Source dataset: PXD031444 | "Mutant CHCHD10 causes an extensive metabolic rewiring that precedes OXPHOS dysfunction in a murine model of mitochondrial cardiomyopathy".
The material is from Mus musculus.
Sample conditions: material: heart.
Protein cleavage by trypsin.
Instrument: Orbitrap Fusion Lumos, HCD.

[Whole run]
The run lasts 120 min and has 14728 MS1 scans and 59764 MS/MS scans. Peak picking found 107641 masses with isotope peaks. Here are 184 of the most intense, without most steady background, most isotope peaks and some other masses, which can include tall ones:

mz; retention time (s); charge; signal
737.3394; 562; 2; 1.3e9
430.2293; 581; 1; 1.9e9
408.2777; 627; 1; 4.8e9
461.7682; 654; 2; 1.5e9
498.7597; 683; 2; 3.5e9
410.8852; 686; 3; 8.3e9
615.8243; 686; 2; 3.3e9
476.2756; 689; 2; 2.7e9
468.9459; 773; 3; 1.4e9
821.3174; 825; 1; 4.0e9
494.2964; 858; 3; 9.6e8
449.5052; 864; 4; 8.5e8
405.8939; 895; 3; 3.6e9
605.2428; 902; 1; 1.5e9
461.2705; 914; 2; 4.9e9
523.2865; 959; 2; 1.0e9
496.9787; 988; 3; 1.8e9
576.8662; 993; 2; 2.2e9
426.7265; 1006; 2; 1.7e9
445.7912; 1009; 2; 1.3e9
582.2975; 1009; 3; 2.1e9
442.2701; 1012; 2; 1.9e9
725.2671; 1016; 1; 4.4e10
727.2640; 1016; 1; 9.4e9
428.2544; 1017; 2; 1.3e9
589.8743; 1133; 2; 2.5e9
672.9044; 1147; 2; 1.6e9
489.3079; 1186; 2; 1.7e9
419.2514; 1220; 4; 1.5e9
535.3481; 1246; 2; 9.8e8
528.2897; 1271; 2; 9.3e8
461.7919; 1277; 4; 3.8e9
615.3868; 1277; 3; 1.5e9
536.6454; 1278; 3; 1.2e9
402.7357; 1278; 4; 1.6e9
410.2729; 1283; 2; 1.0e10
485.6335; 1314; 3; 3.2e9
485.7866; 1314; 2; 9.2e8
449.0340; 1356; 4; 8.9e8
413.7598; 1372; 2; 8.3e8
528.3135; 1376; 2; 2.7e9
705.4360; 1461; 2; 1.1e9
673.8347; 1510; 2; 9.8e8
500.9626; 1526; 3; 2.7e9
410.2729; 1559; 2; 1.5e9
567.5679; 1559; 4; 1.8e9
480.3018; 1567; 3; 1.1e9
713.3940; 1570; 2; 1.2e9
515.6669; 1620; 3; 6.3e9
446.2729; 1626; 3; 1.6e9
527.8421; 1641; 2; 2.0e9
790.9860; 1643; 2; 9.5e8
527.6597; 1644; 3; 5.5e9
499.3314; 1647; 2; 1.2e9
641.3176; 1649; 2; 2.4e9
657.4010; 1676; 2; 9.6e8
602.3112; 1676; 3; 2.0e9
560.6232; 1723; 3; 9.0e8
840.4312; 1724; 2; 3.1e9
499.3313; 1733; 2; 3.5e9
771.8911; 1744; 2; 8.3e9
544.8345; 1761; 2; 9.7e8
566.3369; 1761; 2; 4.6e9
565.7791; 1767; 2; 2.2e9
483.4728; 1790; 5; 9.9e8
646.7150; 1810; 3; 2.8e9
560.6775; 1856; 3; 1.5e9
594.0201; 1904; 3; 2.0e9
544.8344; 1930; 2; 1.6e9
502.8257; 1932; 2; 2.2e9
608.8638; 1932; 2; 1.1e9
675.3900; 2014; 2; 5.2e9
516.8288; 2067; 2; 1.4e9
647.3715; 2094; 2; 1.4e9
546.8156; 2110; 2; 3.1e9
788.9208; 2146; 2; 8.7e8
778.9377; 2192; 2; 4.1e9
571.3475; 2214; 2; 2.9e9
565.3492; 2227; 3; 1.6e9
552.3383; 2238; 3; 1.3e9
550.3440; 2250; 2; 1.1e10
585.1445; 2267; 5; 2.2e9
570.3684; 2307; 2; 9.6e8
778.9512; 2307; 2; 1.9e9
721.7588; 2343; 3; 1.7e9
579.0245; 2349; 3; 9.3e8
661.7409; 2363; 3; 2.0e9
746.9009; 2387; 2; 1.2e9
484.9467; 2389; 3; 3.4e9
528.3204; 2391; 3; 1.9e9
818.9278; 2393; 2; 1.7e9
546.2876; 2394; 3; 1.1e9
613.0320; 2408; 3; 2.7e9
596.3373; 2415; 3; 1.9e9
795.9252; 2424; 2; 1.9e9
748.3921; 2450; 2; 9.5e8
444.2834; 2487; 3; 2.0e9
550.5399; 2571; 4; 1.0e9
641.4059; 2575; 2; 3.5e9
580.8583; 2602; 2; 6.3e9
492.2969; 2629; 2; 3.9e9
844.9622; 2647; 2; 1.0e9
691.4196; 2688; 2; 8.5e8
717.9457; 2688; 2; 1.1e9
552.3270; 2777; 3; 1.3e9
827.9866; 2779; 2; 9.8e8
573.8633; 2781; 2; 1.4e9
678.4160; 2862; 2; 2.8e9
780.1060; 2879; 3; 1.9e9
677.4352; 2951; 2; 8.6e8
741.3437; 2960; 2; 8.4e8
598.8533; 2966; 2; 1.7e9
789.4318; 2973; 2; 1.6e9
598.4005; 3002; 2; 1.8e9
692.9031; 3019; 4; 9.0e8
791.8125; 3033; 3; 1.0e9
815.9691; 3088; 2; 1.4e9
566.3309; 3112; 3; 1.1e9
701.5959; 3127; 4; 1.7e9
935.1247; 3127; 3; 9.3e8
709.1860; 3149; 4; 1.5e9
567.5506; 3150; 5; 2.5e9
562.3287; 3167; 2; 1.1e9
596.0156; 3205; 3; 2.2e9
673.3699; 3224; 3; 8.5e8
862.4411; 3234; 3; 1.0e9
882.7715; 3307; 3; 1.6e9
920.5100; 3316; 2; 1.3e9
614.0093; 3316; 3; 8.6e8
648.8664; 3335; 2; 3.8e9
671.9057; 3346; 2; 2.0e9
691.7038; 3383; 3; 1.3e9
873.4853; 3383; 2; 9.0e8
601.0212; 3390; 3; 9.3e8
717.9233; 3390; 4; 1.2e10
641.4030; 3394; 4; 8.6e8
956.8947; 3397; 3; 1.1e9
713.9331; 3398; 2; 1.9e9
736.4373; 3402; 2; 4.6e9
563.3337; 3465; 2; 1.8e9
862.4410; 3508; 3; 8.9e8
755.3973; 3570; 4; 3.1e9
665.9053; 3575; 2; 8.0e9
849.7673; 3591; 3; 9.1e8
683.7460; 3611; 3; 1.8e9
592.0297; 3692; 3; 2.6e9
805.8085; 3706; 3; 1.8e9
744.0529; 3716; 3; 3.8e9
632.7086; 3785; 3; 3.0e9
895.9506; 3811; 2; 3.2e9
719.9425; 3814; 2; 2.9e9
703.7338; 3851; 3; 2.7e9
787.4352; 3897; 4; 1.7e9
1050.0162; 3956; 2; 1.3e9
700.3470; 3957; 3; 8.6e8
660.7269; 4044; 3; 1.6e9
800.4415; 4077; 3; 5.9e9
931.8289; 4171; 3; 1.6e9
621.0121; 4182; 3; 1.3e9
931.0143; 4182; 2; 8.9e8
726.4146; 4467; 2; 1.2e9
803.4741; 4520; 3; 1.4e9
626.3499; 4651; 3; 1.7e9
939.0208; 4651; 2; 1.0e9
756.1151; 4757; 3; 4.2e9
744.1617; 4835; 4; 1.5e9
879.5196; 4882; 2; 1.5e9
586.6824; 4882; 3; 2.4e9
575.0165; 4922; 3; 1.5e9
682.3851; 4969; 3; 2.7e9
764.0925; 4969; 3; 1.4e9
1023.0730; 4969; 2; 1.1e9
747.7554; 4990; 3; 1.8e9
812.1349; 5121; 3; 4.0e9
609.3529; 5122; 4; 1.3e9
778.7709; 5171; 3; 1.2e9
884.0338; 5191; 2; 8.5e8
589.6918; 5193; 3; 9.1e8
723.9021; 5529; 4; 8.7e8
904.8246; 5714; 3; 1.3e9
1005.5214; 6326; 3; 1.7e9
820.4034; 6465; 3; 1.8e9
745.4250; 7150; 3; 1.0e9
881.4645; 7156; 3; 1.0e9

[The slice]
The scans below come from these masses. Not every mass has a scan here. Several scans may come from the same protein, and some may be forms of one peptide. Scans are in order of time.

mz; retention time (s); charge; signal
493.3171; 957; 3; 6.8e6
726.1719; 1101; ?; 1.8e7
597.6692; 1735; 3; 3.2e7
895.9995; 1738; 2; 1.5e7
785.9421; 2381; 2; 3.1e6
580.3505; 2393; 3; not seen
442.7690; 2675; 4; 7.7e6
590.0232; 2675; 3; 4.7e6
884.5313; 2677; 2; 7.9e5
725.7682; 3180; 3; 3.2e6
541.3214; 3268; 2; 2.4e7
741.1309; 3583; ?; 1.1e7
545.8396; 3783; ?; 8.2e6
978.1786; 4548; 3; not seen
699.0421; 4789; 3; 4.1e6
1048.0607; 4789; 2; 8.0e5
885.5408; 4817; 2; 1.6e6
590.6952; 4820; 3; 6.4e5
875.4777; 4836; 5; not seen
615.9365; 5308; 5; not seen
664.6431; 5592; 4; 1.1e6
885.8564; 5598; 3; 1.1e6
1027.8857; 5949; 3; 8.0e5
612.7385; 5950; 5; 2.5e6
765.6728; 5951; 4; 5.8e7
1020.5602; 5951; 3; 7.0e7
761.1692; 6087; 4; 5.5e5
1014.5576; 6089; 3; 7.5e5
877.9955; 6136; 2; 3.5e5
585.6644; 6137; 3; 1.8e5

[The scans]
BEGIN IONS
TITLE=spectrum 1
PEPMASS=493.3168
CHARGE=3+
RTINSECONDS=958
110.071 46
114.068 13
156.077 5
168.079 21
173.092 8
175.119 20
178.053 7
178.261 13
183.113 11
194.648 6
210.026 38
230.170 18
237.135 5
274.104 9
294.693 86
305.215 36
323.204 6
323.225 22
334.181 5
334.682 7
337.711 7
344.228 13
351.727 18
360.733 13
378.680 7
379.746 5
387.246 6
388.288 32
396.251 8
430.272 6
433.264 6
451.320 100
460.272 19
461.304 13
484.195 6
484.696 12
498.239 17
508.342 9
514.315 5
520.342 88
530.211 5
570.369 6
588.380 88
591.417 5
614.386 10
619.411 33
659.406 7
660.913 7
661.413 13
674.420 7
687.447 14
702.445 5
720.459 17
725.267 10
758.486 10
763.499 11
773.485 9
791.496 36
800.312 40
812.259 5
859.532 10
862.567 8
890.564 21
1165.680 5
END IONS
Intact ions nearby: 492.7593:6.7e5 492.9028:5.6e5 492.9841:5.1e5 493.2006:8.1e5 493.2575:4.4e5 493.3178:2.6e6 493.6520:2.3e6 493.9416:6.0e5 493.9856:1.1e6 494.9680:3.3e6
Peak labels: [(110.071, "immonium H"), (173.092, "int TA"), (237.135, "int VH"), (294.693, "y2²⁺"), (305.215, "tag ion"), (344.228, "y3²⁺"), (351.727, "b4-H2O²⁺"), (360.733, "b4²⁺"), (379.746, "y4²⁺"), (387.246, "b5-H2O²⁺"), (396.251, "b5²⁺"), (430.272, "y5²⁺"), (451.320, "y1"), (514.315, "b7²⁺"), (520.342, "b2"), (570.369, "y2-H2O"), (588.380, "y2"), (591.417, "a3"), (619.411, "b3"), (687.447, "y3"), (702.445, "b4-H2O"), (720.459, "b4"), (758.486, "y4"), (763.499, "a5"), (773.485, "b5-H2O"), (791.496, "b5"), (859.532, "y5"), (862.567, "a6"), (890.564, "b6")]
Candidates:
1. SK[+304.2071]VTAVHK[+304.2071], probability 0.99

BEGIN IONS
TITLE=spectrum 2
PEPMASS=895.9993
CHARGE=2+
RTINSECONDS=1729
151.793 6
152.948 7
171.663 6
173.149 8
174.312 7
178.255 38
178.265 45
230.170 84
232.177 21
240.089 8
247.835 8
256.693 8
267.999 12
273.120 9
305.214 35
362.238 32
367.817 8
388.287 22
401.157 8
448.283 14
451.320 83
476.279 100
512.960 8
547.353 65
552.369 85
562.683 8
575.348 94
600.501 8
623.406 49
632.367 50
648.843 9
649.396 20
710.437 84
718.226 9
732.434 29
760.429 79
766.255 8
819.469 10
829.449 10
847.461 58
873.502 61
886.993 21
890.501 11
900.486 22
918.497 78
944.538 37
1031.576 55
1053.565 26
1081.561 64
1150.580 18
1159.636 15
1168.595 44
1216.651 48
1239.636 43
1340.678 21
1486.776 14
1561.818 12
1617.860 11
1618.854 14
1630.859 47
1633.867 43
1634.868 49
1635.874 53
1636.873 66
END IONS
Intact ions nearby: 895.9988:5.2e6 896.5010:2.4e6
Peak labels: [(273.120, "int GQS"), (305.214, "tag ion"), (362.238, "b1"), (448.283, "a2"), (451.320, "y1"), (476.279, "b2"), (547.353, "a3"), (552.369, "y2"), (575.348, "b3"), (623.406, "y3"), (632.367, "b4"), (710.437, "y4"), (732.434, "a5"), (760.429, "b5"), (819.469, "a6"), (829.449, "b6-H2O"), (847.461, "b6"), (873.502, "y5"), (886.993, "p-H2O²⁺"), (890.501, "a7"), (900.486, "b7-H2O"), (918.497, "b7"), (944.538, "y6"), (1031.576, "y7"), (1053.565, "a8"), (1081.561, "b8"), (1150.580, "b9-H2O"), (1159.636, "y8"), (1168.595, "b9"), (1216.651, "y9"), (1239.636, "b10"), (1340.678, "b11")]
Candidates:
1. [+304.2071]-GNVGQSAYSATK[+304.2071], probability 0.99

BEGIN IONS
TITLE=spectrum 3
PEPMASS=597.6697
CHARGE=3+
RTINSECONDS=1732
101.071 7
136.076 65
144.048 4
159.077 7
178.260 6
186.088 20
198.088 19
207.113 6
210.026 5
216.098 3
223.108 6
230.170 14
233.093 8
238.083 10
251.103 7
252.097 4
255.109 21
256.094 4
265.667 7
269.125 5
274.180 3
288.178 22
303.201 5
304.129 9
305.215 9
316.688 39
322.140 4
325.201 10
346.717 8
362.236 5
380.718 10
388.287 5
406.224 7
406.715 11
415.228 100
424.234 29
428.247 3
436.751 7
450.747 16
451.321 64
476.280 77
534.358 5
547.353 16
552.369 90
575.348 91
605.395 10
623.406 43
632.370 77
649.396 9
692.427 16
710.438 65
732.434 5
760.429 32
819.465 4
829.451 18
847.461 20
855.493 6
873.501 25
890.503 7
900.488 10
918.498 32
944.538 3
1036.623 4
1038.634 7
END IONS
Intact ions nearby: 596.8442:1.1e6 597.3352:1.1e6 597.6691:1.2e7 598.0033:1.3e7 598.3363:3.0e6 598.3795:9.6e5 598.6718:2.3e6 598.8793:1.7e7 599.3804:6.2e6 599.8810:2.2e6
The same neutral mass as scan 2, in a different charge state and at about the same time. Recurring here: that scan's b6, b7, y1, y2, y3, y4, y5 and y6.
Peak labels: [(101.071, "immonium Q"), (136.076, "immonium Y"), (159.077, "int SA"), (186.088, "int GQ"), (198.088, "int QS-H2O"), (216.098, "int QS"), (223.108, "int YS-CO"), (233.093, "int YS-H2O"), (251.103, "int YS"), (303.201, "y3-H2O²⁺"), (304.129, "int SAY-H2O"), (305.215, "tag ion"), (322.140, "int SAY"), (346.717, "y4-H2O²⁺"), (362.236, "b1"), (406.224, "y9³⁺"), (428.247, "y5-H2O²⁺"), (451.321, "y1"), (476.280, "b2"), (534.358, "y2-H2O"), (547.353, "a3"), (552.369, "y2"), (575.348, "b3"), (605.395, "y3-H2O"), (623.406, "y3"), (632.370, "b4"), (692.427, "y4-H2O"), (710.438, "y4"), (732.434, "a5"), (760.429, "b5"), (819.465, "a6"), (829.451, "b6-H2O"), (847.461, "b6"), (855.493, "y5-H2O"), (873.501, "y5"), (890.503, "a7"), (900.488, "b7-H2O"), (918.498, "b7"), (944.538, "y6")]
Candidates:
1. [+304.2071]-GNVGQSAYSATK[+304.2071], probability 0.99

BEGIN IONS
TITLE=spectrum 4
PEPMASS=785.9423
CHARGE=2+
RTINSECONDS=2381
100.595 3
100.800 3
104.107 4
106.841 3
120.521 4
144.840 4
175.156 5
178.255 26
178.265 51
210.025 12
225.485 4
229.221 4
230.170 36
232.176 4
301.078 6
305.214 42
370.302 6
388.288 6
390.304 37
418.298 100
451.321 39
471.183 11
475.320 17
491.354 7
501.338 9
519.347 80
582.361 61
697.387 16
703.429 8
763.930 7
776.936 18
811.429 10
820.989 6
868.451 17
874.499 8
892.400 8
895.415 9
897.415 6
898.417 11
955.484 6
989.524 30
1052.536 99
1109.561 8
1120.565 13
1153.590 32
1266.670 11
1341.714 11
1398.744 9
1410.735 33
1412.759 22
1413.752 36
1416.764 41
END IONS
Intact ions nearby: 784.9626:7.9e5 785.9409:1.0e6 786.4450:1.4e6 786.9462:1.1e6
Peak labels: [(305.214, "tag ion"), (390.304, "a1"), (418.298, "b1"), (451.321, "y1"), (471.183, "int PSGND"), (491.354, "a2"), (501.338, "b2-H2O"), (519.347, "b2"), (582.361, "y2"), (697.387, "y3"), (703.429, "b4"), (776.936, "p-H2O²⁺"), (811.429, "y4"), (868.451, "y5"), (874.499, "b6"), (955.484, "y6"), (989.524, "b7"), (1052.536, "y7"), (1120.565, "b8"), (1153.590, "y8")]
Candidates:
1. [+304.2071]-LTPSGNDMK[+304.2071], probability 0.99

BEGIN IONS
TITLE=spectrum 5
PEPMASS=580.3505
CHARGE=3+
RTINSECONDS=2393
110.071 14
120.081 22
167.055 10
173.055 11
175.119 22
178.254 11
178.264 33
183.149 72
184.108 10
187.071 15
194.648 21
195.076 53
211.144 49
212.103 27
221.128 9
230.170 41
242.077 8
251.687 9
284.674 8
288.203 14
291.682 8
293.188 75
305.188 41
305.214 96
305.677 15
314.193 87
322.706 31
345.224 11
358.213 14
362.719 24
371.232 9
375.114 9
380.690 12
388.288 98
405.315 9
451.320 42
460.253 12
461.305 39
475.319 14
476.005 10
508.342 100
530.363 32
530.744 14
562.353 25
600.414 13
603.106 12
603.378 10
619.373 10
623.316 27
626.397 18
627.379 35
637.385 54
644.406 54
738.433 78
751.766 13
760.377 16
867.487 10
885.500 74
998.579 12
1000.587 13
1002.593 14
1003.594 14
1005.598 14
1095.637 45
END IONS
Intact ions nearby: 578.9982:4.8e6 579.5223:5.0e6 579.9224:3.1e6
Peak labels: [(120.081, "immonium F"), (183.149, "int PI-CO"), (184.108, "a2"), (187.071, "int EG"), (195.076, "b2-NH3"), (211.144, "int PI"), (212.103, "b2"), (305.214, "tag ion"), (314.193, "b3-NH3²⁺"), (322.706, "b3²⁺"), (358.213, "int PIF"), (362.719, "b4-NH3²⁺"), (371.232, "b4²⁺"), (451.320, "y1"), (508.342, "y2"), (530.363, "int PK[+304.2071]"), (619.373, "y3-H2O"), (626.397, "b3-H2O"), (627.379, "b3-NH3"), (637.385, "y3"), (644.406, "b3"), (738.433, "y4"), (867.487, "y5-H2O"), (885.500, "y5"), (998.579, "y6"), (1095.637, "y7")]
Candidates:
1. NPK[+304.2071]PIFTEGK[+304.2071], probability 0.99

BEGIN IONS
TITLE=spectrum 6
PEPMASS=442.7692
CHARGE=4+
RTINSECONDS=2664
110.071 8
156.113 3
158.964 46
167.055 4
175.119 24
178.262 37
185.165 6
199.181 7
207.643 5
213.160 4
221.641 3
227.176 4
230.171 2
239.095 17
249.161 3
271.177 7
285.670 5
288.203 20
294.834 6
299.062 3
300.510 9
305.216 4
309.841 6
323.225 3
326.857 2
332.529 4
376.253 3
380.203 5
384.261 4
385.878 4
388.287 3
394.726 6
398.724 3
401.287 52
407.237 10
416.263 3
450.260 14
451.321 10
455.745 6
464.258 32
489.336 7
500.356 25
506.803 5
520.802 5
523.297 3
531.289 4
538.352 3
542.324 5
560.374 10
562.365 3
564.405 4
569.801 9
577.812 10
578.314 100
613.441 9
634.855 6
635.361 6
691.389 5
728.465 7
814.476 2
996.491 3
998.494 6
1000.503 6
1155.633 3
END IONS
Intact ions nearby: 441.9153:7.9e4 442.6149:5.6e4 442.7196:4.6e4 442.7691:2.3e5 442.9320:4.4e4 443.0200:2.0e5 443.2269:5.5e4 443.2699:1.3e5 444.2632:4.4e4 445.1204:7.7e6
Peak labels: [(110.071, "immonium H"), (175.119, "y1"), (185.165, "int LV-CO"), (199.181, "int II-CO"), (213.160, "int LV"), (227.176, "int II"), (271.177, "y2-NH3"), (288.203, "y2"), (305.216, "tag ion"), (309.841, "b5³⁺"), (384.261, "y3-NH3"), (385.878, "b7³⁺"), (398.724, "b4-NH3²⁺"), (401.287, "y3"), (407.237, "b4²⁺"), (455.745, "b5-NH3²⁺"), (464.258, "b5²⁺"), (500.356, "y4"), (520.802, "b6²⁺"), (562.365, "b2"), (569.801, "b7-NH3²⁺"), (578.314, "b7²⁺"), (613.441, "y5"), (634.855, "b8²⁺"), (635.361, "b8²⁺ iso1"), (728.465, "y6")]
Candidates:
1. [+304.2071]-TRHNNLDLVIIR, probability 0.99

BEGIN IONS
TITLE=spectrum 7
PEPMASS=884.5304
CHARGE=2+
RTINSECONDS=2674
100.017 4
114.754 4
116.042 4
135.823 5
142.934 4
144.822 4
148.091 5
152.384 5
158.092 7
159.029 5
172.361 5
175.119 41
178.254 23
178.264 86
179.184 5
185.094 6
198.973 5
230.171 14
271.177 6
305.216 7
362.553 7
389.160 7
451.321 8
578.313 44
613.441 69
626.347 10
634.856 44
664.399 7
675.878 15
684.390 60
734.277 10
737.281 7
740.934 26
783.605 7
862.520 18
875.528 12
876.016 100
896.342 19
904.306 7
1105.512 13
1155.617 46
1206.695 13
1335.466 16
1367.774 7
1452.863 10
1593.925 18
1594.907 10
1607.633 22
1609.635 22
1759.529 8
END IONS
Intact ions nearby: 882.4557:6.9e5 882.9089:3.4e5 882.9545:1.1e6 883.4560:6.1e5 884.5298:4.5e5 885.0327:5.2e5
Same neutral mass as scan 6, in a different charge state and at about the same time. The peaks in common include scan 6's b7²⁺, b8²⁺, y1 and y5.
Peak labels: [(158.092, "y1-NH3"), (175.119, "y1"), (271.177, "y2-NH3"), (305.216, "tag ion"), (578.313, "b7²⁺"), (613.441, "y5"), (626.347, "b8-NH3²⁺"), (634.856, "b8²⁺"), (675.878, "b9-NH3²⁺"), (684.390, "b9²⁺"), (740.934, "b10²⁺"), (875.528, "p-H2O²⁺"), (876.016, "p-NH3²⁺"), (1155.617, "b7"), (1206.695, "y10"), (1367.774, "b9")]
Candidates:
1. [+304.2071]-TRHNNLDLVIIR, probability 0.98

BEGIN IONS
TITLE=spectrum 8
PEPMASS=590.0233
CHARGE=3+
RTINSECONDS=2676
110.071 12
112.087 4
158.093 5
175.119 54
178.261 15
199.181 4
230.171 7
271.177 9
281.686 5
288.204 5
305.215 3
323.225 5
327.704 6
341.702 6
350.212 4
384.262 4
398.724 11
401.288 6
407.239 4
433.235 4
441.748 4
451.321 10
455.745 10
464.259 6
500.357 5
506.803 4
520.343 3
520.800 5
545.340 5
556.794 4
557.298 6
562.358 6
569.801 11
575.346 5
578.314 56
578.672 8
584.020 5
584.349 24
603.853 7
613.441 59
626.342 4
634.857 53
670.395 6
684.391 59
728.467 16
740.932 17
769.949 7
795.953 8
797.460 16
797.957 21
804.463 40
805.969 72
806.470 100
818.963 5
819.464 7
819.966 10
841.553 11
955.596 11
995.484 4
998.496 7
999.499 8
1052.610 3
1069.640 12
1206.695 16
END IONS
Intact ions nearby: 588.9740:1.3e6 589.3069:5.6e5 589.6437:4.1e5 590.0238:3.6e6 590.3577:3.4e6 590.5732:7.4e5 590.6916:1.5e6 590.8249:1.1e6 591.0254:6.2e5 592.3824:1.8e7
The same neutral mass as scan 6, at another charge and at about the same time. The peaks in common include scan 6's b7²⁺, b8²⁺, y1, y2, y3, y4, y5 and y6.
Peak labels: [(110.071, "immonium H"), (112.087, "immonium R-NH3"), (158.093, "y1-NH3"), (175.119, "y1"), (271.177, "y2-NH3"), (281.686, "b2²⁺"), (288.204, "y2"), (305.215, "tag ion"), (341.702, "b3-NH3²⁺"), (350.212, "b3²⁺"), (384.262, "y3-NH3"), (398.724, "b4-NH3²⁺"), (401.288, "y3"), (407.239, "b4²⁺"), (455.745, "b5-NH3²⁺"), (464.259, "b5²⁺"), (500.357, "y4"), (520.800, "b6²⁺"), (545.340, "b2-NH3"), (569.801, "b7-NH3²⁺"), (578.314, "b7²⁺"), (584.020, "p-H2O³⁺"), (584.349, "p-NH3³⁺"), (603.853, "y10²⁺"), (613.441, "y5"), (626.342, "b8-NH3²⁺"), (634.857, "b8²⁺"), (684.391, "b9²⁺"), (728.467, "y6"), (740.932, "b10²⁺"), (841.553, "y7"), (955.596, "y8"), (1052.610, "y9-NH3"), (1069.640, "y9"), (1206.695, "y10")]
Candidates:
1. [+304.2071]-TRHNNLDLVIIR, probability 0.99

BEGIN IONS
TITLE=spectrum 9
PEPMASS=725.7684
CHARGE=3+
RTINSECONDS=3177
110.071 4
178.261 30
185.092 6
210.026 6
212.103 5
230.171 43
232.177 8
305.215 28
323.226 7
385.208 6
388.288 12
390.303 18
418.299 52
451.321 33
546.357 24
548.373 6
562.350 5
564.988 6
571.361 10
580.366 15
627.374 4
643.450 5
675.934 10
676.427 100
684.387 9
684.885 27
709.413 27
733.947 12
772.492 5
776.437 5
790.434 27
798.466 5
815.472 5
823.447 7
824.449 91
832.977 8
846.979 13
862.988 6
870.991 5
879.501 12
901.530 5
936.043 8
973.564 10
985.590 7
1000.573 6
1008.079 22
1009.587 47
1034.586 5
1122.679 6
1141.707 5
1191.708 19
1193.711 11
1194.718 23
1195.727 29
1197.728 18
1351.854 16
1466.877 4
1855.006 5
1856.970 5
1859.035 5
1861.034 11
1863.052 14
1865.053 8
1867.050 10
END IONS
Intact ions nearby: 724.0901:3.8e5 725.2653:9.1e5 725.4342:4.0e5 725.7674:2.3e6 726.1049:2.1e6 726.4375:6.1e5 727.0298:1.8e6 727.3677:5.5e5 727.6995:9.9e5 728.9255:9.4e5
Peak labels: [(305.215, "tag ion"), (390.303, "a1"), (418.299, "b1"), (451.321, "y1"), (546.357, "b2"), (562.350, "y2-H2O"), (571.361, "y4²⁺"), (580.366, "y2"), (643.450, "int PIK[+304.2071]"), (676.427, "y6²⁺"), (733.947, "b7²⁺"), (772.492, "int PIK[+304.2071]E"), (798.466, "b8²⁺"), (815.472, "y8²⁺"), (824.449, "b4"), (862.988, "b9²⁺"), (870.991, "y9-NH3²⁺"), (879.501, "y9²⁺"), (901.530, "int PIK[+304.2071]EE"), (1034.586, "b6"), (1141.707, "y4"), (1351.854, "y6"), (1466.877, "b7")]
Candidates:
1. [+304.2071]-IQYDPIK[+304.2071]EEK[+304.2071], probability 0.99

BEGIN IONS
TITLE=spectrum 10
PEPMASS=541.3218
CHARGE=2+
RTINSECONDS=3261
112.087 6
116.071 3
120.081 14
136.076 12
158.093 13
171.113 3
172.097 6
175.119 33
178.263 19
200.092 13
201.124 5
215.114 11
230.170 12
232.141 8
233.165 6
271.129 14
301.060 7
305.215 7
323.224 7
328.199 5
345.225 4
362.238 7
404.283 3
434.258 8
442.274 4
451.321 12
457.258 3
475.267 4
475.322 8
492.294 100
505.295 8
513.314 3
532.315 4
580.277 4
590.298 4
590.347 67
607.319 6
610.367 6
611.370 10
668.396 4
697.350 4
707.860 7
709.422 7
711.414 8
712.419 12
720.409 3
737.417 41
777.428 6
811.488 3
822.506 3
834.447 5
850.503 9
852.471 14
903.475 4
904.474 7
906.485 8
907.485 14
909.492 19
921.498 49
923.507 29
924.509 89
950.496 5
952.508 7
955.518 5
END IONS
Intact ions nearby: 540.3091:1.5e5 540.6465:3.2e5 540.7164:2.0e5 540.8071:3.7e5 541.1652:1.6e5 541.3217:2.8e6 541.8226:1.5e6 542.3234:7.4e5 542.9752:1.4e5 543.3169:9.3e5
Peak labels: [(112.087, "immonium R-NH3"), (120.081, "immonium F"), (158.093, "y1-NH3"), (171.113, "int IG"), (175.119, "y1"), (215.114, "y2-NH3"), (232.141, "y2"), (305.215, "tag ion"), (328.199, "y3-NH3"), (345.225, "y3"), (362.238, "b1"), (475.267, "y4-NH3"), (475.322, "b2"), (492.294, "y4"), (532.315, "p-H2O²⁺"), (590.298, "y5-NH3"), (590.347, "b3"), (607.319, "y5"), (709.422, "a4"), (720.409, "y6"), (737.417, "b4"), (822.506, "a5"), (850.503, "b5")]
Candidates:
1. [+304.2071]-GIDFIGR, probability 0.99

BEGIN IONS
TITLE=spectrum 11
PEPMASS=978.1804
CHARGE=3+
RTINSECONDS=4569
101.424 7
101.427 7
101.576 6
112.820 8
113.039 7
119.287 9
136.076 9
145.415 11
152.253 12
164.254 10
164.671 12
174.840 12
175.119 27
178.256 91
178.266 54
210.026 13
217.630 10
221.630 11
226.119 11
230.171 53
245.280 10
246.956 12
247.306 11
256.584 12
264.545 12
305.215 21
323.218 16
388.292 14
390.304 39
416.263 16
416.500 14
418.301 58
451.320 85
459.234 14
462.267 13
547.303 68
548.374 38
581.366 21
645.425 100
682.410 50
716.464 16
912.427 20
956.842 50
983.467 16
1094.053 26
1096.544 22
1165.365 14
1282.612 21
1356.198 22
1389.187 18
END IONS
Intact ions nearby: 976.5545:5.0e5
Peak labels: [(136.076, "immonium Y"), (175.119, "y1"), (305.215, "tag ion"), (390.304, "a1"), (416.263, "y3"), (418.301, "b1"), (547.303, "y4"), (581.366, "b2"), (682.410, "b3"), (912.427, "y7"), (956.842, "p-CH4SO³⁺"), (983.467, "y8"), (1096.544, "y9"), (1282.612, "y11")]
Candidates:
1. [+304.2071]-IYTPM[+15.9949]EYK[+304.2071]GELASYDMQLR, probability 0.99

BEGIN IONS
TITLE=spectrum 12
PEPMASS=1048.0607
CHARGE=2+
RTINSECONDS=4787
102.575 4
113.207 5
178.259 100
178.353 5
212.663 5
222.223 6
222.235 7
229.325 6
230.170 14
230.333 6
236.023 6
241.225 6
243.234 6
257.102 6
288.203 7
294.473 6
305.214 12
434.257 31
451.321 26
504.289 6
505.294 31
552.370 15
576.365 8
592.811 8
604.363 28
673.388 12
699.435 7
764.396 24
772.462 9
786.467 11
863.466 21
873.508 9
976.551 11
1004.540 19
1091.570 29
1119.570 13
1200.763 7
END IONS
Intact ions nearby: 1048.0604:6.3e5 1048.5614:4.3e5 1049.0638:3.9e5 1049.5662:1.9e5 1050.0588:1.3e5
Peak labels: [(305.214, "tag ion"), (434.257, "b1"), (451.321, "y1"), (505.294, "b2"), (552.370, "y2"), (576.365, "a3"), (604.363, "b3"), (699.435, "y3"), (764.396, "b4"), (786.467, "y4"), (863.466, "b5"), (873.508, "y5"), (976.551, "b6"), (1004.540, "y6"), (1091.570, "b7"), (1119.570, "y7")]
Candidates:
1. [+304.2071]-EAVC[+57.0215]VIDMSSFTK[+304.2071], probability 0.99

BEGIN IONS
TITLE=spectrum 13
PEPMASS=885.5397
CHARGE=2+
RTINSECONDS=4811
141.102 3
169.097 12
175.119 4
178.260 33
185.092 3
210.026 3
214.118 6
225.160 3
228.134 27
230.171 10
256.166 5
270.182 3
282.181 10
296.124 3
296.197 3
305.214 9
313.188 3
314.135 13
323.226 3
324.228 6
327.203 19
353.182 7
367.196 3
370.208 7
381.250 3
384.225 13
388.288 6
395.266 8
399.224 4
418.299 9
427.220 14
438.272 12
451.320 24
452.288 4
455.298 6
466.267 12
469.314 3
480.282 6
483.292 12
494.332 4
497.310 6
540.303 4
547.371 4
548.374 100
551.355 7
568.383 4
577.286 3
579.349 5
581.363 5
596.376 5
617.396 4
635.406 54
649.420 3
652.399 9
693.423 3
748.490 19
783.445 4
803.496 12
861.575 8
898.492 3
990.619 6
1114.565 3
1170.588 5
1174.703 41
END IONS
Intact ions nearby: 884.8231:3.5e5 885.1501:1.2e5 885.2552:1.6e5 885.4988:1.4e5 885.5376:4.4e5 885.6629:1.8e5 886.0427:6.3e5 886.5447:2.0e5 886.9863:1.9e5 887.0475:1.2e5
Peak labels: [(185.092, "int PS"), (214.118, "int NV"), (228.134, "b2"), (256.166, "int VVG"), (270.182, "int VGI"), (296.124, "int PSE-H2O"), (305.214, "tag ion"), (313.188, "int NVV"), (314.135, "int PSE"), (327.203, "b3"), (370.208, "int NVVG"), (427.220, "int IPSE"), (451.320, "y1"), (455.298, "a5"), (466.267, "b5-NH3"), (483.292, "b5"), (540.303, "int PSEII"), (548.374, "y2"), (568.383, "a6"), (579.349, "b6-NH3"), (596.376, "b6"), (617.396, "y3-H2O"), (635.406, "y3"), (748.490, "y4"), (861.575, "y5"), (990.619, "y6"), (1174.703, "y8")]
Candidates:
1. LNVVGIPSEIISPK[+304.2071], probability 0.95

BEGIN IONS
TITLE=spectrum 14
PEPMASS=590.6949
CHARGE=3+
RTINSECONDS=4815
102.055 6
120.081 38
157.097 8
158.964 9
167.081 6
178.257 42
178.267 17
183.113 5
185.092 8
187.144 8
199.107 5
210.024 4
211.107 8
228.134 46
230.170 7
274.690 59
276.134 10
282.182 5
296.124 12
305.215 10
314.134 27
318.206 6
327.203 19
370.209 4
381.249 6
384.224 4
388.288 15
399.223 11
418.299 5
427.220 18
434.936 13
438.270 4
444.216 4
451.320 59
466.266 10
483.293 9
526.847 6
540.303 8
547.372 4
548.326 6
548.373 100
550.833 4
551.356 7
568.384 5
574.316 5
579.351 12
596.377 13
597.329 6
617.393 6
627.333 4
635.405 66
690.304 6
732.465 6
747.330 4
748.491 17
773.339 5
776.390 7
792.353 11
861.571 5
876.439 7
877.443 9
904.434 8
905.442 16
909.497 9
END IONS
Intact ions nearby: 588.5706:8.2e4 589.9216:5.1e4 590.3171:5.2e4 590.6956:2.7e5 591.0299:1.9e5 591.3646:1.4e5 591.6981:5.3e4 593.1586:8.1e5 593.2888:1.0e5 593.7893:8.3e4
Same neutral mass as scan 13, at another charge and at about the same time. Shared peaks include that scan's b3, b5, b6, y1, y2, y3, y4 and y5.
Peak labels: [(102.055, "immonium E"), (157.097, "int VG"), (167.081, "int PS-H2O"), (185.092, "int PS"), (211.107, "b2-NH3"), (228.134, "b2"), (274.690, "y2²⁺"), (296.124, "int PSE-H2O"), (305.215, "tag ion"), (314.134, "int PSE"), (318.206, "y3²⁺"), (327.203, "b3"), (370.209, "int NVVG"), (427.220, "int IPSE"), (451.320, "y1"), (466.266, "b5-NH3"), (483.293, "b5"), (540.303, "int PSEII"), (548.373, "y2"), (568.384, "a6"), (579.351, "b6-NH3"), (596.377, "b6"), (617.393, "y3-H2O"), (627.333, "int PSEIIS"), (635.405, "y3"), (748.491, "y4"), (861.571, "y5"), (909.497, "b9")]
Candidates:
1. LNVVGIPSEIISPK[+304.2071], probability 0.99

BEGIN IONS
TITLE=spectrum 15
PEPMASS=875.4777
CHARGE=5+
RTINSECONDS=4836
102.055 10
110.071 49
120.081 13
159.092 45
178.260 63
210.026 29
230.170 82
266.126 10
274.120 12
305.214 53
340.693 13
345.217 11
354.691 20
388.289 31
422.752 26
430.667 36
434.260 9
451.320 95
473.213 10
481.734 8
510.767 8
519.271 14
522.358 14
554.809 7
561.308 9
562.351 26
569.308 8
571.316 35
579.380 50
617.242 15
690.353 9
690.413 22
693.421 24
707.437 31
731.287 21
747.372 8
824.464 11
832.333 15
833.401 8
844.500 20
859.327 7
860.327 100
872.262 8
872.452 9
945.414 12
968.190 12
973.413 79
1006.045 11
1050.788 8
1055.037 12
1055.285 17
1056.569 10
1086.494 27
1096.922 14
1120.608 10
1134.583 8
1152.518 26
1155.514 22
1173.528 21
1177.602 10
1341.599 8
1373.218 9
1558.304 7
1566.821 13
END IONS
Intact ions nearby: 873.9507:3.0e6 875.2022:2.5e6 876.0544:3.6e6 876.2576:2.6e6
Peak labels: [(102.055, "immonium E"), (110.071, "immonium H"), (305.214, "tag ion"), (354.691, "b3²⁺"), (434.260, "b1"), (451.320, "y1"), (519.271, "b6²⁺"), (571.316, "b2")]
Candidates:
1. [+304.2071]-EHHLSEVQNMASEEK[+304.2071]LEQVLSSMK[+304.2071]ENK[+304.2071] with an M+2 precursor, probability 0.40
2. [+304.2071]-EHHLSEVQN[+0.9840]MASEEK[+304.2071]LEQVLSSMK[+304.2071]ENK[+304.2071] with an M+1 precursor, probability 0.15
3. none of these, probability 0.45
The 1 Da shift has two readings: isotope or deamidation.

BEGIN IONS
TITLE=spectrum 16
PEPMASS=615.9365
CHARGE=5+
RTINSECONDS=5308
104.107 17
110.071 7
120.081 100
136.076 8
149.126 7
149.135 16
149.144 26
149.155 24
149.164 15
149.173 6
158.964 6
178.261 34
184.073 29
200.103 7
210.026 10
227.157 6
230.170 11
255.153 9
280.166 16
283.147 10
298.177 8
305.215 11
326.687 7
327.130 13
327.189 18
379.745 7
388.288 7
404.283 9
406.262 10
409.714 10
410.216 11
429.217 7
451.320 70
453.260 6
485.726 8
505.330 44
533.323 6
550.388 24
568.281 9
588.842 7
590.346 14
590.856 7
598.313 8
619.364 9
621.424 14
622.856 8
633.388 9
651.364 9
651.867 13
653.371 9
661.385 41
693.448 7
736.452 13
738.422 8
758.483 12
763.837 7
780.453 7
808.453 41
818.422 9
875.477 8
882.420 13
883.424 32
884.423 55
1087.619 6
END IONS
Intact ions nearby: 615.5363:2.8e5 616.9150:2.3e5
Peak labels: [(110.071, "immonium H"), (120.081, "immonium F"), (280.166, "int PVT-H2O"), (298.177, "int PVT"), (305.215, "tag ion"), (327.130, "int PGDG"), (379.745, "y4²⁺"), (404.283, "b1"), (429.217, "int PVTM"), (451.320, "y1"), (453.260, "y5²⁺"), (505.330, "a2"), (533.323, "b2"), (550.388, "y2"), (590.346, "b3"), (590.856, "y8-CH4SO²⁺"), (619.364, "y9-CH4SO²⁺"), (621.424, "y3"), (622.856, "y8²⁺"), (633.388, "a4"), (651.364, "y9²⁺"), (651.867, "y9²⁺ iso1"), (661.385, "b4"), (758.483, "y4"), (780.453, "a5"), (808.453, "b5"), (1087.619, "b8-H2O")]
Candidates:
1. [+304.2071]-VEGAFPVTMLPGDGVGPELM[+15.9949]HAVK[+304.2071], probability 0.98

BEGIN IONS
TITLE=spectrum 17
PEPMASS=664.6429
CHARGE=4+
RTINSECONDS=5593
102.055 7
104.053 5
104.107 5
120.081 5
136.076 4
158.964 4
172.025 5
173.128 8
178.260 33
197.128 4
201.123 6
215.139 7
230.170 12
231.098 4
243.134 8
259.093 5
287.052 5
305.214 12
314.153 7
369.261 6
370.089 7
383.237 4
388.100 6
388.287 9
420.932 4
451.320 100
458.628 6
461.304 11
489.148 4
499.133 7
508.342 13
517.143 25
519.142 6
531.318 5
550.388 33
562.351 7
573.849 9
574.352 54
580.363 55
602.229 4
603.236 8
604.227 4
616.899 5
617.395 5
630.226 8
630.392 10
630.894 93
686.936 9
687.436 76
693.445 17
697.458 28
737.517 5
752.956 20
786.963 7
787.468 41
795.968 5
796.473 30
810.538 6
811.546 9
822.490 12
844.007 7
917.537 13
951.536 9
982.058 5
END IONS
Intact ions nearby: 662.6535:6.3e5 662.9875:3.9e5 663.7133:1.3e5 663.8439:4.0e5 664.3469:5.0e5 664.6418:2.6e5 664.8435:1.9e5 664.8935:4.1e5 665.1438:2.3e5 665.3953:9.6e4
Peak labels: [(102.055, "immonium E"), (104.053, "immonium M"), (173.128, "int SL-CO"), (201.123, "int SL"), (215.139, "int EI-CO"), (231.098, "int EE-CO"), (243.134, "int EI"), (259.093, "int EE"), (305.214, "tag ion"), (369.261, "b1²⁺"), (451.320, "y1"), (461.304, "b3²⁺"), (562.351, "y2-H2O"), (574.352, "b5²⁺"), (580.363, "y2"), (630.894, "b6²⁺"), (687.436, "b7²⁺"), (693.445, "y3"), (737.517, "b1"), (752.956, "b8²⁺"), (787.468, "b9-H2O²⁺"), (796.473, "b9²⁺"), (822.490, "y4"), (844.007, "b10-H2O²⁺"), (917.537, "b11²⁺"), (951.536, "y5"), (982.058, "b12²⁺")]
Candidates:
1. [+304.2071]-K[+304.2071]PSPEILMSLEELEK[+304.2071], probability 0.99

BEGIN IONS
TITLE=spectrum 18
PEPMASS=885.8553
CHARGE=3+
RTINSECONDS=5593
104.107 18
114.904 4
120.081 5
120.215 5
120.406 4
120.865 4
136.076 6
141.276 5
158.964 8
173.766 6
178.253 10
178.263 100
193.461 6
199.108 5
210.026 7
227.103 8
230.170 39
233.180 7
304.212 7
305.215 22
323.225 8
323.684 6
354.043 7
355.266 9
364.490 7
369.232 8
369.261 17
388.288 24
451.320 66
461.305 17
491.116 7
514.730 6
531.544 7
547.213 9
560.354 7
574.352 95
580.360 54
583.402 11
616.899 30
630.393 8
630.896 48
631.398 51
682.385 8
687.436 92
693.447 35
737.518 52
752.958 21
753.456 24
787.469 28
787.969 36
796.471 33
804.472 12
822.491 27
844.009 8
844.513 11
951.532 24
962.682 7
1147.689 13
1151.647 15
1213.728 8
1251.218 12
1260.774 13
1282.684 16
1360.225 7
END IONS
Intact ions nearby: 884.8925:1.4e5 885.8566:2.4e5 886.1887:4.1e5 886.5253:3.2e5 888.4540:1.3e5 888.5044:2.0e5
Same neutral mass as scan 17, in a different charge state and at about the same time. Recurring here: that scan's b7²⁺, b8²⁺, b9²⁺, y1, y2, y3, y4 and y5.
Peak labels: [(199.108, "int PE-CO"), (227.103, "int PE"), (305.215, "tag ion"), (369.261, "b1²⁺"), (451.320, "y1"), (461.305, "b3²⁺"), (574.352, "b5²⁺"), (580.360, "y2"), (630.896, "b6²⁺"), (631.398, "b6²⁺ iso1"), (687.436, "b7²⁺"), (693.447, "y3"), (737.518, "b1"), (752.958, "b8²⁺"), (753.456, "b8²⁺ iso1"), (787.469, "b9-H2O²⁺"), (787.969, "b9-NH3²⁺"), (796.471, "b9²⁺"), (804.472, "y4-H2O"), (822.491, "y4"), (844.009, "b10-H2O²⁺"), (844.513, "b10-H2O²⁺ iso1"), (951.532, "y5"), (1147.689, "b5"), (1151.647, "y7"), (1260.774, "b6"), (1282.684, "y8")]
Candidates:
1. [+304.2071]-K[+304.2071]PSPEILMSLEELEK[+304.2071], probability 0.99

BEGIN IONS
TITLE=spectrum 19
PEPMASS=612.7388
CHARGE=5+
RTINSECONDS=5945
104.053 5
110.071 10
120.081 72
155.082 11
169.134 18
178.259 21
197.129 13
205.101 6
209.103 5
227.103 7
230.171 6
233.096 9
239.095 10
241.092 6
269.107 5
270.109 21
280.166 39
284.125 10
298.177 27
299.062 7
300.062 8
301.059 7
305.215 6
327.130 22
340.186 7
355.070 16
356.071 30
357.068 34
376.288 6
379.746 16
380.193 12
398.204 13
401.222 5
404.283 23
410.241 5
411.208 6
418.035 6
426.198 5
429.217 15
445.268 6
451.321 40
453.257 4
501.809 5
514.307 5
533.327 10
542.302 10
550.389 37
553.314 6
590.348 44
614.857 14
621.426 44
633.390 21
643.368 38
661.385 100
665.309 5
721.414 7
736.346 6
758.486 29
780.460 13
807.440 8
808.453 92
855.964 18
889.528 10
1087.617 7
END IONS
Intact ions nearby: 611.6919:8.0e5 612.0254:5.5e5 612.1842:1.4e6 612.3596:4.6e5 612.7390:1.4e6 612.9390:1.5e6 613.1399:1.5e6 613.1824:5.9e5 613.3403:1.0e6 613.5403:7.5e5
Compared with scan 16, this peptide measures about 15.99 Da lighter. Shared peaks include that scan's b3, b4, b5, y1, y2, y3, y4 and y4²⁺. Shifted by that mass, divided by the ion's charge: that scan's y5²⁺ to 445.268, y8²⁺ to 614.857, y9²⁺ to 643.368.
Peak labels: [(104.053, "immonium M"), (110.071, "immonium H"), (120.081, "immonium F"), (155.082, "int PG"), (169.134, "int PV-CO"), (197.129, "int PV"), (205.101, "int TM-CO"), (209.103, "int HA"), (227.103, "int PE"), (233.096, "int TM"), (269.107, "int MH"), (270.109, "int PGD"), (280.166, "int PVT-H2O"), (284.125, "int GPE"), (298.177, "int PVT"), (305.215, "tag ion"), (327.130, "int PGDG"), (340.186, "int PEL"), (376.288, "a1"), (379.746, "y4²⁺"), (404.283, "b1"), (410.241, "y8³⁺"), (426.198, "int PGDGV"), (429.217, "int PVTM"), (445.268, "y5²⁺"), (451.321, "y1"), (501.809, "y6²⁺"), (533.327, "b2"), (542.302, "int PVTML"), (550.389, "y2"), (590.348, "b3"), (614.857, "y8²⁺"), (621.426, "y3"), (633.390, "a4"), (643.368, "y9²⁺"), (661.385, "b4"), (721.414, "y11²⁺"), (758.486, "y4"), (780.460, "a5"), (807.440, "y13²⁺"), (808.453, "b5"), (855.964, "y14²⁺"), (889.528, "y5"), (1087.617, "b8-H2O")]
Candidates:
1. [+304.2071]-VEGAFPVTMLPGDGVGPELMHAVK[+304.2071], probability 0.99

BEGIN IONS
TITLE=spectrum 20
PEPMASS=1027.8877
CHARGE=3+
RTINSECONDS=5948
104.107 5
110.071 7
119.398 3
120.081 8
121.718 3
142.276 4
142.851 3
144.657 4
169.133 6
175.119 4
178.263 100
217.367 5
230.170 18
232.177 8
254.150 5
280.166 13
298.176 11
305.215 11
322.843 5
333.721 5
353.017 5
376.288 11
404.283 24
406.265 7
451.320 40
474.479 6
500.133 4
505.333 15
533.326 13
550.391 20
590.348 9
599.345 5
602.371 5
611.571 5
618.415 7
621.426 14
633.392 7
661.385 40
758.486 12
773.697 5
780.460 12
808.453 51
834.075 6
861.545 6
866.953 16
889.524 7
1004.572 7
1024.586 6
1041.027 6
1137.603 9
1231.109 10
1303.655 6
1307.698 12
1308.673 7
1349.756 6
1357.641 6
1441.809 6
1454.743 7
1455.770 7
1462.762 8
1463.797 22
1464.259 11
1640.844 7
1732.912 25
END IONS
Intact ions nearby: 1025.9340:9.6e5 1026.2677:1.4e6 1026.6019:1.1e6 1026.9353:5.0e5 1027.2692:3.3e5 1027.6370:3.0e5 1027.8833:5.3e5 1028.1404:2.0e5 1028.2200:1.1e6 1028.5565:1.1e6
Relative to scan 19, this peptide measures about 21.98 Da heavier. The peaks in common include scan 19's b3, b4, b5, y1, y2, y3, y4 and y5. Shifted by that mass, divided by the ion's charge: scan 19's y14²⁺ to 866.953.
Peak labels: [(110.071, "immonium H"), (120.081, "immonium F"), (254.150, "int VGP"), (280.166, "int PVT-H2O"), (298.176, "int PVT"), (305.215, "tag ion"), (376.288, "a1"), (404.283, "b1"), (451.320, "y1"), (505.333, "a2"), (533.326, "b2"), (550.391, "y2"), (590.348, "b3"), (621.426, "y3"), (633.392, "a4"), (661.385, "b4"), (758.486, "y4"), (780.460, "a5"), (808.453, "b5"), (866.953, "y14²⁺"), (889.524, "y5"), (1004.572, "b7"), (1137.603, "y19²⁺"), (1231.109, "b21²⁺"), (1307.698, "y9"), (1349.756, "b10"), (1463.797, "y11"), (1732.912, "y14")]
Candidates:
1. [+304.2071]-VEGAFPVTMLPGDGVGPELMHAVK[+304.2071] plus a sodium ion in place of a proton (+21.982 Da), site not determined, probability 0.90

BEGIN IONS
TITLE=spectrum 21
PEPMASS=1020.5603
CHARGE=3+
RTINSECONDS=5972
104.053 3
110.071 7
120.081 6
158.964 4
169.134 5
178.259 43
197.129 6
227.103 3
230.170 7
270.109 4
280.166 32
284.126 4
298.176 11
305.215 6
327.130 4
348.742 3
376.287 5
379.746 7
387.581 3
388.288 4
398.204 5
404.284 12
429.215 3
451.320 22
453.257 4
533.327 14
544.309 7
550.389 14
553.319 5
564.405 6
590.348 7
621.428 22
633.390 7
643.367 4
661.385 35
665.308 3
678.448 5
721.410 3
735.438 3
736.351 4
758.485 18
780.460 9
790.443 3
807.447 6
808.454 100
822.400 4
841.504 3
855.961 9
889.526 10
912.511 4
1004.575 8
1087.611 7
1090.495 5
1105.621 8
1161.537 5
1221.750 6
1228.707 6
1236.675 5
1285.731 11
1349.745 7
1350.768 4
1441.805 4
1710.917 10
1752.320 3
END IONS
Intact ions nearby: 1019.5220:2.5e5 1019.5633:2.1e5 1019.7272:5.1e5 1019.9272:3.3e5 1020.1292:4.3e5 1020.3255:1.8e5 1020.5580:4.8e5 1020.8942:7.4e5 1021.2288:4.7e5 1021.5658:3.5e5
The same neutral mass as scan 19, in a different charge state and at about the same time. Shared peaks include that scan's y2, y3, y4, y4²⁺, y5, y9²⁺, y11²⁺ and y14²⁺.
Peak labels: [(104.053, "immonium M"), (110.071, "immonium H"), (120.081, "immonium F"), (169.134, "int PV-CO"), (197.129, "int PV"), (227.103, "int PE"), (270.109, "int PGD"), (280.166, "int PVT-H2O"), (284.126, "int GPE"), (298.176, "int PVT"), (305.215, "tag ion"), (327.130, "int PGDG"), (376.287, "a1"), (379.746, "y4²⁺"), (404.284, "b1"), (429.215, "int PVTM"), (451.320, "y1"), (533.327, "b2"), (550.389, "y2"), (590.348, "b3"), (621.428, "y3"), (633.390, "a4"), (643.367, "y9²⁺"), (661.385, "b4"), (721.410, "y11²⁺"), (758.485, "y4"), (780.460, "a5"), (790.443, "b5-H2O"), (808.454, "b5"), (855.961, "y14²⁺"), (889.526, "y5"), (912.511, "y15²⁺"), (1004.575, "b7"), (1087.611, "b8-H2O"), (1105.621, "b8"), (1228.707, "y8"), (1236.675, "b9"), (1285.731, "y9"), (1349.745, "b10"), (1441.805, "y11"), (1710.917, "y14")]
Candidates:
1. [+304.2071]-VEGAFPVTMLPGDGVGPELMHAVK[+304.2071], probability 0.99

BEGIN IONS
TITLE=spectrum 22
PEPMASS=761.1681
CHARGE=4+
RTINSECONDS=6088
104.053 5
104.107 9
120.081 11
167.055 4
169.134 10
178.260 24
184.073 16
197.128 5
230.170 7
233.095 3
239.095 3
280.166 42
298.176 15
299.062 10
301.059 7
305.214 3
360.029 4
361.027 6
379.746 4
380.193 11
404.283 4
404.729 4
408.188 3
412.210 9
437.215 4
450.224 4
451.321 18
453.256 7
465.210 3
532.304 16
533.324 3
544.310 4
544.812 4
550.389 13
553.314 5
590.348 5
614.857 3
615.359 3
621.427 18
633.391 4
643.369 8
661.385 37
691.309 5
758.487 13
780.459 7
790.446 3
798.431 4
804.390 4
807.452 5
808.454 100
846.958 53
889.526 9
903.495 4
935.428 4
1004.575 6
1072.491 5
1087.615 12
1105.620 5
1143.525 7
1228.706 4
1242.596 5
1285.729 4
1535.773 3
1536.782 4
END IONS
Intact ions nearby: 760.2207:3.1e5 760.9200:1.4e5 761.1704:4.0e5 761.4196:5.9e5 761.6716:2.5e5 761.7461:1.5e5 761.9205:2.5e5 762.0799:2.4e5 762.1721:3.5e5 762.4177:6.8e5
Relative to scan 19, this peptide measures about 18.01 Da lighter. Shared peaks include scan 19's y1, y2, y3, y4, y4²⁺, y5, y8²⁺ and y9²⁺. Moved by the same mass, divided by the ion's charge: scan 19's y13²⁺ to 798.431, y14²⁺ to 846.958.
Peak labels: [(104.053, "immonium M"), (120.081, "immonium F"), (169.134, "int PV-CO"), (197.128, "int PV"), (233.095, "int TM"), (280.166, "int PVT-H2O"), (298.176, "int PVT"), (305.214, "tag ion"), (379.746, "y4²⁺"), (404.283, "b1"), (408.188, "int PGD[-18.0106]GV"), (451.321, "y1"), (465.210, "int PGD[-18.0106]GVG"), (533.324, "b2"), (550.389, "y2"), (590.348, "b3"), (614.857, "y8²⁺"), (615.359, "y8²⁺ iso1"), (621.427, "y3"), (633.391, "a4"), (643.369, "y9²⁺"), (661.385, "b4"), (758.487, "y4"), (780.459, "a5"), (790.446, "b5-H2O"), (798.431, "y13²⁺"), (808.454, "b5"), (846.958, "y14²⁺"), (889.526, "y5"), (903.495, "y15²⁺"), (1004.575, "b7"), (1087.615, "b8-H2O"), (1105.620, "b8"), (1228.706, "y8"), (1285.729, "y9")]
Candidates:
1. [+304.2071]-VEGAFPVTMLPGD[-18.0106]GVGPELMHAVK[+304.2071], probability 0.85
2. none of these, probability 0.15

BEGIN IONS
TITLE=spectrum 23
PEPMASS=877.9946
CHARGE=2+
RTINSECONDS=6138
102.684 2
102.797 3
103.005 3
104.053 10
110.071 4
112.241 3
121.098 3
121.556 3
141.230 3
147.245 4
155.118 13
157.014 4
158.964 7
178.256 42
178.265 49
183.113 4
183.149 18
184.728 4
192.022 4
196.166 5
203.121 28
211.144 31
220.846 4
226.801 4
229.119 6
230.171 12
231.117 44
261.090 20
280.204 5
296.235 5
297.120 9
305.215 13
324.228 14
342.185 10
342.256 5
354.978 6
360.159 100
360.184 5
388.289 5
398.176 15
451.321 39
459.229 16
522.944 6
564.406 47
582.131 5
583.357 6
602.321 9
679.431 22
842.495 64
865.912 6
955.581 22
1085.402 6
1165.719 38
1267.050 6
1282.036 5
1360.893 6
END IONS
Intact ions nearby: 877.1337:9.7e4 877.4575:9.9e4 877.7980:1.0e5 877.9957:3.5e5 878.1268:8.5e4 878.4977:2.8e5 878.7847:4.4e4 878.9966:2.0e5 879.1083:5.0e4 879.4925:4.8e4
Peak labels: [(104.053, "immonium M"), (183.149, "int PL-CO"), (203.121, "a2"), (211.144, "int PL"), (229.119, "int EV"), (231.117, "b2"), (261.090, "int ME"), (305.215, "tag ion"), (324.228, "int PLI"), (342.185, "int MPL"), (360.159, "b3"), (451.321, "y1"), (459.229, "b4"), (564.406, "y2"), (583.357, "y7²⁺"), (602.321, "int PLIYD"), (679.431, "y3"), (842.495, "y4"), (955.581, "y5"), (1165.719, "y7")]
Candidates:
1. VMEVMPLIYDLK[+304.2071], probability 0.99

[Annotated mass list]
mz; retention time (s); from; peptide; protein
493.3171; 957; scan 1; SK[+304.2071]VTAVHK[+304.2071]; Idh3b
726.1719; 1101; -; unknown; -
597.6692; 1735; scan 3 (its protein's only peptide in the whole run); [+304.2071]-GNVGQSAYSATK[+304.2071]; Cbr4 (rests on one peptide)
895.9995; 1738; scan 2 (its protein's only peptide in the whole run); [+304.2071]-GNVGQSAYSATK[+304.2071]; Cbr4 (rests on one peptide)
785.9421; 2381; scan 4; [+304.2071]-LTPSGNDMK[+304.2071]; Vps13a
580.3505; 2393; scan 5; NPK[+304.2071]PIFTEGK[+304.2071]; Pdpr
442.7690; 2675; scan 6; [+304.2071]-TRHNNLDLVIIR; Idh3b
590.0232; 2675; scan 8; [+304.2071]-TRHNNLDLVIIR; Idh3b
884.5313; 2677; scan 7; [+304.2071]-TRHNNLDLVIIR; Idh3b
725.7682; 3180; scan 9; [+304.2071]-IQYDPIK[+304.2071]EEK[+304.2071]; Vps13a
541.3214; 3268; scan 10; [+304.2071]-GIDFIGR; Pdpr
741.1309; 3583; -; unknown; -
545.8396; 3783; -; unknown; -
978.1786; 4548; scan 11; [+304.2071]-IYTPM[+15.9949]EYK[+304.2071]GELASYDMQLR; Idh3b
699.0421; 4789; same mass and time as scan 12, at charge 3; [+304.2071]-EAVC[+57.0215]VIDMSSFTK[+304.2071]; Pdpr
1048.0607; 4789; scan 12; [+304.2071]-EAVC[+57.0215]VIDMSSFTK[+304.2071]; Pdpr
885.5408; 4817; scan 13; LNVVGIPSEIISPK[+304.2071]; Pdpr
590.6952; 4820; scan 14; LNVVGIPSEIISPK[+304.2071]; Pdpr
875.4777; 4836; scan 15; [+304.2071]-EHHLSEVQNMASEEK[+304.2071]LEQVLSSMK[+304.2071]ENK[+304.2071] with an M+2 precursor (only a guess); Idh3b, if the peptide is right
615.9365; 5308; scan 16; [+304.2071]-VEGAFPVTMLPGDGVGPELM[+15.9949]HAVK[+304.2071]; Idh3b
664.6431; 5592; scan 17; [+304.2071]-K[+304.2071]PSPEILMSLEELEK[+304.2071]; Vps13a
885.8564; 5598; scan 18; [+304.2071]-K[+304.2071]PSPEILMSLEELEK[+304.2071]; Vps13a
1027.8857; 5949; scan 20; [+304.2071]-VEGAFPVTMLPGDGVGPELMHAVK[+304.2071] + a sodium ion in place of a proton (+21.982 Da) (site open); Idh3b
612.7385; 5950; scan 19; [+304.2071]-VEGAFPVTMLPGDGVGPELMHAVK[+304.2071]; Idh3b
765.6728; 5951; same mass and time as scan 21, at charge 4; [+304.2071]-VEGAFPVTMLPGDGVGPELMHAVK[+304.2071]; Idh3b
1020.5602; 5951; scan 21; [+304.2071]-VEGAFPVTMLPGDGVGPELMHAVK[+304.2071]; Idh3b
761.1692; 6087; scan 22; [+304.2071]-VEGAFPVTMLPGD[-18.0106]GVGPELMHAVK[+304.2071]; Idh3b
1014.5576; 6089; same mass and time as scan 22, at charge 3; [+304.2071]-VEGAFPVTMLPGD[-18.0106]GVGPELMHAVK[+304.2071]; Idh3b
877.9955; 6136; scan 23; VMEVMPLIYDLK[+304.2071]; Pdpr
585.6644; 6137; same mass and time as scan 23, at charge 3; VMEVMPLIYDLK[+304.2071]; Pdpr

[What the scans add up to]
- Scans 1, 6, 7, 8, 11, 16, 19, 20, 21 and 22: 4 peptides of Isocitrate dehydrogenase [NAD] subunit, mitochondrial (Idh3b, Q91VA7). These scans cover residues 44-67, 114-132, 152-163 and 210-217 of its 384 residues. Scan 15 may belong here too.
- Scans 4, 9, 17 and 18: 3 peptides of Intermembrane lipid transfer protein VPS13A (Vps13a, Q5H8C4). These scans cover residues 96-105, 377-391 and 2597-2605 of its 3166 residues.
- Scans 5, 10, 12, 13, 14 and 23: 5 peptides of Pyruvate dehydrogenase phosphatase regulatory subunit, mitochondrial (Pdpr, Q7TSQ8). These scans cover residues 146-159, 307-316, 433-444, 518-530 and 745-751 of its 878 residues.